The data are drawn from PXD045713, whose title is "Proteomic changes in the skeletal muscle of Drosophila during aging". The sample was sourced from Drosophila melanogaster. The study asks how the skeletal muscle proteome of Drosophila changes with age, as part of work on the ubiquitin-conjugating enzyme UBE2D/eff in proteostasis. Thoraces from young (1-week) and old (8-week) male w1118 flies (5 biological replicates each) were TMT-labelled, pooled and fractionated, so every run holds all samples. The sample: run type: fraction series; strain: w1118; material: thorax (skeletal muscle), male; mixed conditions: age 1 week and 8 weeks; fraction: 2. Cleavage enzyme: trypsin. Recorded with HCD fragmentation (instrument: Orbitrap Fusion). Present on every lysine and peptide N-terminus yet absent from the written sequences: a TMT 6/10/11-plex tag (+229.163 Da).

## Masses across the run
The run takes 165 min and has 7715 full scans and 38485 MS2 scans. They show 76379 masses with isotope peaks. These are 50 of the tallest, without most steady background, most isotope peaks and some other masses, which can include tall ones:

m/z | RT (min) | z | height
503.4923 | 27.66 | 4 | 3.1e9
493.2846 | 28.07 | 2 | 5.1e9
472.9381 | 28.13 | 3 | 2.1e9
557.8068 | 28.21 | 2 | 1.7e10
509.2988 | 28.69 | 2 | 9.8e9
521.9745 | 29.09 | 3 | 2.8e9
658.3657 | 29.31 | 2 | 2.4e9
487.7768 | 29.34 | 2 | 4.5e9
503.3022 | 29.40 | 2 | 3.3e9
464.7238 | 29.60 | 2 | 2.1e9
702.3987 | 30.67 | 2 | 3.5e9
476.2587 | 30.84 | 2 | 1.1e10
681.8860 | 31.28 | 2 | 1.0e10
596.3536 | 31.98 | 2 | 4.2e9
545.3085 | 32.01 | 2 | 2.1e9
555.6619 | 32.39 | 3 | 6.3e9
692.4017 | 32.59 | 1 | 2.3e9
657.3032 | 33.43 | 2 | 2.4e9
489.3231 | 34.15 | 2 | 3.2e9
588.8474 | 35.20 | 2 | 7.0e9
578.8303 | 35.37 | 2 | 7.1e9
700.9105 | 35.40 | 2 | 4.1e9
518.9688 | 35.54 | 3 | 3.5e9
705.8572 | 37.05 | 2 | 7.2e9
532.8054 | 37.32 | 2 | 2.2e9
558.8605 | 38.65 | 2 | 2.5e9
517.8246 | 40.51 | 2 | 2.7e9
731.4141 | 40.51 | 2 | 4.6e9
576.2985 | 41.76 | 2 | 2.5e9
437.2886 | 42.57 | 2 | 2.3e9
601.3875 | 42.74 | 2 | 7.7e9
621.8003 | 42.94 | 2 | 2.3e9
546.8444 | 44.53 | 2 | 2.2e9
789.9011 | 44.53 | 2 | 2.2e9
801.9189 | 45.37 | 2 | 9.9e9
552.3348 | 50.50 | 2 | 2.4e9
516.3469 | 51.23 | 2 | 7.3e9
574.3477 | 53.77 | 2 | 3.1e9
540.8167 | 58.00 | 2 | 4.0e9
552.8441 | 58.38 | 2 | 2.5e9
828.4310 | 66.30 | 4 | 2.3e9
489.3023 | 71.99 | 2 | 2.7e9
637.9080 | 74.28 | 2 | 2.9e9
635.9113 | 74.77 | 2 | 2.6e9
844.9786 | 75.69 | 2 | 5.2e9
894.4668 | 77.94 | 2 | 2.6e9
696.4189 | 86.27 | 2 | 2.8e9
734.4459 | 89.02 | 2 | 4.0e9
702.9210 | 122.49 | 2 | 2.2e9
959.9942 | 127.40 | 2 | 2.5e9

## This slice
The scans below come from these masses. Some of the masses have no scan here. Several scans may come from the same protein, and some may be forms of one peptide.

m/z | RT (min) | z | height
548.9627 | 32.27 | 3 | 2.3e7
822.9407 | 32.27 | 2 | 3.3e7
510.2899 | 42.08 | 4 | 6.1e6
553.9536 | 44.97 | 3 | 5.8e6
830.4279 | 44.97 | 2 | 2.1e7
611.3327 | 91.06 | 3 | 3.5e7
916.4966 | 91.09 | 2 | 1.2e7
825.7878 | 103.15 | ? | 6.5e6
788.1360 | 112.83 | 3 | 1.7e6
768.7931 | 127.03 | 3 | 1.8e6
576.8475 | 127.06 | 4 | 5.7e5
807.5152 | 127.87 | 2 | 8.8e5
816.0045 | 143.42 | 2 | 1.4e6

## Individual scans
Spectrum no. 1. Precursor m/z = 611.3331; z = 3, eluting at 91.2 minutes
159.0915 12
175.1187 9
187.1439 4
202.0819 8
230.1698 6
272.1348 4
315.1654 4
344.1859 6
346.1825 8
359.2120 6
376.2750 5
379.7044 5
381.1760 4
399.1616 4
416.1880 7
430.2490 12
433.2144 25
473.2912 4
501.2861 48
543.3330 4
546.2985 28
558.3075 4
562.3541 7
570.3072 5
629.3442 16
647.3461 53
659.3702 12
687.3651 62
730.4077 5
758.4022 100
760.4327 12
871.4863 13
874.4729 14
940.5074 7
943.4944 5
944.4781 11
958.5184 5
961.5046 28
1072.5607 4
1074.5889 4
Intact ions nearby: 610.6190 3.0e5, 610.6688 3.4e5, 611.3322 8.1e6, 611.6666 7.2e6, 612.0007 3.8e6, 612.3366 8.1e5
Peak labels: imm W 159.09 | y1 175.12 | internal SN 202.08 | cleaved tag 230.17 | y2-NH3 272.13 | internal ISN 315.17 | y3 346.18 | b1 359.21 | y4-NH3 416.19 | b2 430.25 | y4 433.21 | a3 473.29 | b3 501.29 | y5 546.30 | y6 647.35 | a4 659.37 | b4 687.37 | a5 730.41 | b5 758.40 | y7 760.43 | b6 871.49 | y8 874.47 | b7-H2O 940.51 | y9-H2O 943.49 | y9-NH3 944.48 | b7 958.52 | y9 961.50 | b8 1072.56 | y10 1074.59
First choice: EAAWAISNLTISGNR
Conf.: 99%

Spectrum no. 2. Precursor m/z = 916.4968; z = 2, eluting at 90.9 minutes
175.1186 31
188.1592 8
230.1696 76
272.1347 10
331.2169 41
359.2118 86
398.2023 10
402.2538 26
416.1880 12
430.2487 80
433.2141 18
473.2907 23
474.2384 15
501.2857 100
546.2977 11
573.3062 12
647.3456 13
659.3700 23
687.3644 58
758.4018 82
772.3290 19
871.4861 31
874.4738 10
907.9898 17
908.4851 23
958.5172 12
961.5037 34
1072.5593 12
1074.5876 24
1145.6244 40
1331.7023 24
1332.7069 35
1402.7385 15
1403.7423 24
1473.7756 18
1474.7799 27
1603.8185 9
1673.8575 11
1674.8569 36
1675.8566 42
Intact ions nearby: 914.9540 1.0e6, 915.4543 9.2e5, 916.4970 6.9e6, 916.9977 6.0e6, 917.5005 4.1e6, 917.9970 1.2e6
Same neutral mass as scan 1, at another charge and at about the same time. Recurring here: that scan's b8, y1, y4, y5, y6, y8, y9 and y10.
Peak labels: y1 175.12 | cleaved tag 230.17 | y2-NH3 272.13 | a1 331.22 | b1 359.21 | a2 402.25 | y4-NH3 416.19 | b2 430.25 | y4 433.21 | a3 473.29 | b3 501.29 | y5 546.30 | y6 647.35 | a4 659.37 | b4 687.36 | b5 758.40 | b6 871.49 | y8 874.47 | prec-NH3^2 907.99 | prec-NH3^2 13C 908.49 | b7 958.52 | y9 961.50 | b8 1072.56 | y10 1074.59 | y11 1145.62 | y12 1331.70 | y12 13C 1332.71 | y13 1402.74 | y13 13C 1403.74 | y14 1473.78 | y14 13C 1474.78
First choice: EAAWAISNLTISGNR
Conf.: 99%

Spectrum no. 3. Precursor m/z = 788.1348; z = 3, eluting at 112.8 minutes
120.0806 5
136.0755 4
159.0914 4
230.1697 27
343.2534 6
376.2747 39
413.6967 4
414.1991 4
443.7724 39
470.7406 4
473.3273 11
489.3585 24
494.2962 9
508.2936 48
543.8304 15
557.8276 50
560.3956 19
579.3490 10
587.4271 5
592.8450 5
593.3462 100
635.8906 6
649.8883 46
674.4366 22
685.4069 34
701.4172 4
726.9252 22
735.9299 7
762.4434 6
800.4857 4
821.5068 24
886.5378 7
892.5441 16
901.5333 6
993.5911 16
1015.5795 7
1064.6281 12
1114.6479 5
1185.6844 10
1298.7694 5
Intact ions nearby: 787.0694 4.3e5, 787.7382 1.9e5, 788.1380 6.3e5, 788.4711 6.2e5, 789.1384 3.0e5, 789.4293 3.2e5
Peak labels: imm F 120.08 | cleaved tag 230.17 | y1 376.27 | b4^2 443.77 | y2 489.36 | b5^2 508.29 | b6^2 557.83 | y3 560.40 | b1 587.43 | b7^2 593.35 | b8^2 649.89 | y4 674.44 | b9^2 685.41 | b10-H2O^2 726.93 | b10^2 735.93 | b11-H2O^2 762.44 | y5 821.51 | b4 886.54 | y6 892.54 | y7 993.59 | b5 1015.58 | y8 1064.63 | b6 1114.65 | b7 1185.68 | b8 1298.77
First choice: KSPDEVALATAFNALK
Conf.: 99%

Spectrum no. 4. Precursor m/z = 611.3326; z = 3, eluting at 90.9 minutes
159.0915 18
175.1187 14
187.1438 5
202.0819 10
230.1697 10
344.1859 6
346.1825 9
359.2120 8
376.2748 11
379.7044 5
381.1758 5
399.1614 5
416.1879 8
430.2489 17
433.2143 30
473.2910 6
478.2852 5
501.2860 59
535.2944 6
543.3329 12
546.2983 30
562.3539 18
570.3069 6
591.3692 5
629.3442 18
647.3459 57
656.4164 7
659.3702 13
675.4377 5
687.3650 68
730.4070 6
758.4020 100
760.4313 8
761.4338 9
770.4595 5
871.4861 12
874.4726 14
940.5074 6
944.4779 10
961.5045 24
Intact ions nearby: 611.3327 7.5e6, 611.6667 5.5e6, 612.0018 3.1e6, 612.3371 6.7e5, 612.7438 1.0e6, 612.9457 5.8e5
Same precursor as scan 1 and at about the same time. The peaks in common include scan 1's y1, y3, y4, y5, y6, y7, y8 and y9.
Peak labels: imm W 159.09 | y1 175.12 | internal SN 202.08 | cleaved tag 230.17 | y3 346.18 | b1 359.21 | y4-NH3 416.19 | b2 430.25 | y4 433.21 | a3 473.29 | b3 501.29 | y5 546.30 | y6 647.35 | a4 659.37 | b4 687.37 | a5 730.41 | b5 758.40 | y7 760.43 | b6 871.49 | y8 874.47 | b7-H2O 940.51 | y9-NH3 944.48 | y9 961.50
First choice: EAAWAISNLTISGNR
Conf.: 99%

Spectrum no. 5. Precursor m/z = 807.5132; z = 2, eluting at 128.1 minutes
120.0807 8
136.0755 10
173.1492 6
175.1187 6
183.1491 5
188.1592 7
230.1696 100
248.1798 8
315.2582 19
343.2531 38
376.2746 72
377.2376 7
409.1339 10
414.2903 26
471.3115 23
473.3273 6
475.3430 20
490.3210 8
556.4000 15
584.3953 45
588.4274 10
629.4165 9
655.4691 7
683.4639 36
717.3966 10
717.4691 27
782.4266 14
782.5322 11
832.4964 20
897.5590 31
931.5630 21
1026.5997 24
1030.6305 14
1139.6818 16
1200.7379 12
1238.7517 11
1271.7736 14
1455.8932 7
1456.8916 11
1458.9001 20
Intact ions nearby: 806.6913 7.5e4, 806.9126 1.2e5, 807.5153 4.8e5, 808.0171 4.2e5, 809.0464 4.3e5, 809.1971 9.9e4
Peak labels: cleaved tag 230.17 | a1 315.26 | b1 343.25 | y1 376.27 | b2 414.29 | b3 471.31 | y2 475.34 | a4 556.40 | b4 584.40 | y3 588.43 | a5 655.47 | b5 683.46 | y4 717.47 | b6 782.53 | y5 832.50 | b7 897.56 | y6 931.56 | b8 1026.60 | y7 1030.63 | b9 1139.68 | y9 1200.74 | b10 1238.75 | y10 1271.77
First choice: LAGLVVDELVK
Conf.: 99%

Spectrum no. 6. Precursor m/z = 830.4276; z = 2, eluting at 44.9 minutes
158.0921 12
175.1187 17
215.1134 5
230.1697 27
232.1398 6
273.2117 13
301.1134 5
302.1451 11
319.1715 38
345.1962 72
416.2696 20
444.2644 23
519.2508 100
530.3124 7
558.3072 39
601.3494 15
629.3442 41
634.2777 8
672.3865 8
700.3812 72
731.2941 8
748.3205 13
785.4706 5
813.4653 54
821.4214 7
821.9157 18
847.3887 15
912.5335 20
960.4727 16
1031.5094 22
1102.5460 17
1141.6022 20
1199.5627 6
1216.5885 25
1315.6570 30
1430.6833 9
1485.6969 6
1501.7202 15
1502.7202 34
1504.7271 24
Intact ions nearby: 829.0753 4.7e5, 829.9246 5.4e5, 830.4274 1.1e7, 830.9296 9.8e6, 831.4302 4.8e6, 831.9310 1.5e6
Peak labels: y1-NH3 158.09 | y1 175.12 | y2-NH3 215.11 | cleaved tag 230.17 | y2 232.14 | internal NDA 301.11 | y3-NH3 302.15 | y3 319.17 | b1 345.20 | a2 416.27 | b2 444.26 | y5 519.25 | a3 530.31 | b3 558.31 | a4 601.35 | b4 629.34 | y6 634.28 | a5 672.39 | b5 700.38 | y7-NH3 731.29 | y7 748.32 | a6 785.47 | b6 813.47 | prec-H2O^2 821.42 | prec-NH3^2 821.92 | y8 847.39 | b7 912.53 | y9 960.47 | y10 1031.51 | y11 1102.55 | b9 1141.60 | y12-NH3 1199.56 | y12 1216.59 | y13 1315.66
First choice: DVNAALVNDAESGR
Conf.: 99%

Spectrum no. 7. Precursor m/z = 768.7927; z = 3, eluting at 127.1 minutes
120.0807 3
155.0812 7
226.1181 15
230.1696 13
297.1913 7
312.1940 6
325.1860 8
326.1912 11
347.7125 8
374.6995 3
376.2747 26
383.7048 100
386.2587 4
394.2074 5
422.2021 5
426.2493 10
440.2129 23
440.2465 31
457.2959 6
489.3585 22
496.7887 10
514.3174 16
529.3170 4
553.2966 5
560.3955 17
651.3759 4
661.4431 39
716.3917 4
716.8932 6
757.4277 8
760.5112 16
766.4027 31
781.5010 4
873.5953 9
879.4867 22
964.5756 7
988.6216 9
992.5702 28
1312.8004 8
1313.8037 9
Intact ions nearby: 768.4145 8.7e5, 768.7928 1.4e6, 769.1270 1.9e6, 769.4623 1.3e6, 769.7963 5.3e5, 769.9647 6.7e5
Peak labels: internal PG 155.08 | internal PGA 226.12 | cleaved tag 230.17 | internal PGAV 325.19 | b5^2 326.19 | b6-H2O^2 374.70 | y1 376.27 | b6^2 383.70 | b2 386.26 | internal PGAVD 440.21 | b7^2 440.25 | b3 457.30 | y2 489.36 | b8^2 496.79 | b4 514.32 | internal PGAVDL 553.30 | y3 560.40 | b5 651.38 | y4 661.44 | b13^2 716.39 | b13^2 13C 716.89 | y5 760.51 | b6 766.40 | y6 873.60 | b7 879.49 | a8 964.58 | y7 988.62 | b8 992.57 | y11 1312.80 | y11 13C 1313.80
First choice: GVAGHDLLPGAVDLVTALK
Conf.: 99%

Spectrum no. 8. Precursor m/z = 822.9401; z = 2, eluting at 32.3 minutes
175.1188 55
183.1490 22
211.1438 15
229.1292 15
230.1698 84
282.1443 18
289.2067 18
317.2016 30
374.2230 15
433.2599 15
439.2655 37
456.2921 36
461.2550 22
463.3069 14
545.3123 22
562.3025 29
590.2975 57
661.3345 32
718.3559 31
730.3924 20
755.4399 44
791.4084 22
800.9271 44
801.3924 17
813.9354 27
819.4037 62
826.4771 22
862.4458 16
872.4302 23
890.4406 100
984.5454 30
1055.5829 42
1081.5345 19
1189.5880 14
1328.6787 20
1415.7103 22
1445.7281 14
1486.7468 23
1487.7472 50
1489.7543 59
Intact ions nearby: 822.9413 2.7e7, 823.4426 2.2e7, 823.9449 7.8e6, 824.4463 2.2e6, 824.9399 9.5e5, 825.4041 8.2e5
Peak labels: y1 175.12 | internal PI-CO 183.15 | internal PI 211.14 | y2-NH3 229.13 | cleaved tag 230.17 | a1 289.21 | b1 317.20 | b2 374.22 | a3 433.26 | y4-NH3 439.27 | y4 456.29 | b3 461.26 | a4 562.30 | b4 590.30 | b5 661.33 | b6 718.36 | y7 755.44 | a7 791.41 | b7-H2O 801.39 | prec-H2O^2 813.94 | b7 819.40 | y8 826.48 | a8 862.45 | b8-H2O 872.43 | b8 890.44 | y10 984.55 | y11 1055.58 | b11 1189.59 | y14 1328.68
First choice: SGSEAGTAPTTPIAR
Conf.: 99%

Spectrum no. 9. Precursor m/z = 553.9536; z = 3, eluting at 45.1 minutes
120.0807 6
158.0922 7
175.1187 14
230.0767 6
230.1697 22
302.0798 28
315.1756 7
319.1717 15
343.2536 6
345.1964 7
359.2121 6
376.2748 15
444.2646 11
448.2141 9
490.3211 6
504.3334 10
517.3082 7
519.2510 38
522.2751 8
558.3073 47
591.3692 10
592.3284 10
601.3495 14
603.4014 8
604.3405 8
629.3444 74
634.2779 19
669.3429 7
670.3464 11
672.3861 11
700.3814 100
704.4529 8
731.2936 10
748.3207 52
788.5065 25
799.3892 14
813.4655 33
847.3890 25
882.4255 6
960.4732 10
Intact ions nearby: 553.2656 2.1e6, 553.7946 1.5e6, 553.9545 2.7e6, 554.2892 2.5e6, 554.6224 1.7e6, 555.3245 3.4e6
The same neutral mass as scan 6, at another charge and at about the same time. Recurring here: that scan's b6, y1, y3, y5, y6, y7, y8 and y9.
Peak labels: y1-NH3 158.09 | y1 175.12 | internal ND 230.08 | cleaved tag 230.17 | y3 319.17 | b1 345.20 | b2 444.26 | y4 448.21 | y5 519.25 | b3 558.31 | a4 601.35 | b4 629.34 | y6 634.28 | a5 672.39 | b5 700.38 | y7-NH3 731.29 | y7 748.32 | b6 813.47 | y8 847.39 | y9 960.47
First choice: DVNAALVNDAESGR
Conf.: 99%

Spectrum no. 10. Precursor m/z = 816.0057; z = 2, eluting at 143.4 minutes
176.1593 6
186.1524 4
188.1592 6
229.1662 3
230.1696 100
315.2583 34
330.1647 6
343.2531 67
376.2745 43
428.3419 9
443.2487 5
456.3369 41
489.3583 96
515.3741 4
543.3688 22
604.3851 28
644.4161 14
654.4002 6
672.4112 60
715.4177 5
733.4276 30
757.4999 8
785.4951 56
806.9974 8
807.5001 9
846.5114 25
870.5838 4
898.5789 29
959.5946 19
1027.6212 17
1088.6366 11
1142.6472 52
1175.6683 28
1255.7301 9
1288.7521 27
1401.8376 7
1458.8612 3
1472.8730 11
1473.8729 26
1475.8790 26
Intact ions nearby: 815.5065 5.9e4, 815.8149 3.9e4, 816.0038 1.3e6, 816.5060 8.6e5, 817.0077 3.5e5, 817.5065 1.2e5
Peak labels: cleaved tag 230.17 | a1 315.26 | internal LSE 330.16 | b1 343.25 | y1 376.27 | a2 428.34 | internal LSEL 443.25 | b2 456.34 | y2 489.36 | a3 515.37 | b3 543.37 | y3 604.39 | a4 644.42 | b4-H2O 654.40 | b4 672.41 | y4-H2O 715.42 | y4 733.43 | a5 757.50 | b5 785.50 | prec-H2O^2 807.00 | prec-H2O^2 13C 807.50 | y5 846.51 | a6 870.58 | b6 898.58 | y6 959.59 | b7 1027.62 | y7 1088.64 | b8 1142.65 | y8 1175.67 | b9 1255.73 | y9 1288.75
First choice: LLSELIEDLK
Conf.: 99%

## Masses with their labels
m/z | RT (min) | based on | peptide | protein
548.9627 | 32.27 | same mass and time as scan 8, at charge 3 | SGSEAGTAPTTPIAR | poe
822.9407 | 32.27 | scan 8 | SGSEAGTAPTTPIAR | poe
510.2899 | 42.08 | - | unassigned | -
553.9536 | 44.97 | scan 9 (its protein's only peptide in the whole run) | DVNAALVNDAESGR | Uncharacterized protein, isoform D (E1JIL1) (rests on one peptide)
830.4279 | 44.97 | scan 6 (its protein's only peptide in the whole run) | DVNAALVNDAESGR | Uncharacterized protein, isoform D (E1JIL1) (rests on one peptide)
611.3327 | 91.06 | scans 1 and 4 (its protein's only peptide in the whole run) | EAAWAISNLTISGNR | Kap-alpha3 (rests on one peptide)
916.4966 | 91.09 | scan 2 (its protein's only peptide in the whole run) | EAAWAISNLTISGNR | Kap-alpha3 (rests on one peptide)
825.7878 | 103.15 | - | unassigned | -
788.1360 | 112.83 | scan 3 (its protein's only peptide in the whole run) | KSPDEVALATAFNALK | Deoxyribonuclease TATDN1 (Q95TA7) (rests on one peptide)
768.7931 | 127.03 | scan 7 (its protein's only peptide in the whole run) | GVAGHDLLPGAVDLVTALK | Fatp3 (rests on one peptide)
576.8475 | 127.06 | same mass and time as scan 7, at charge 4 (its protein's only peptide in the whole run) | GVAGHDLLPGAVDLVTALK | Fatp3 (rests on one peptide)
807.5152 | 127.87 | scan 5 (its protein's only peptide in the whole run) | LAGLVVDELVK | AT20781p (Q8T427) (rests on one peptide)
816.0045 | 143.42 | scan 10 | LLSELIEDLK | poe

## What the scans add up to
- Scans 8 and 10: 2 peptides of Protein purity of essence (poe, Q9VLT5). These scans cover residues 432-446 and 470-479 of its 5322 residues.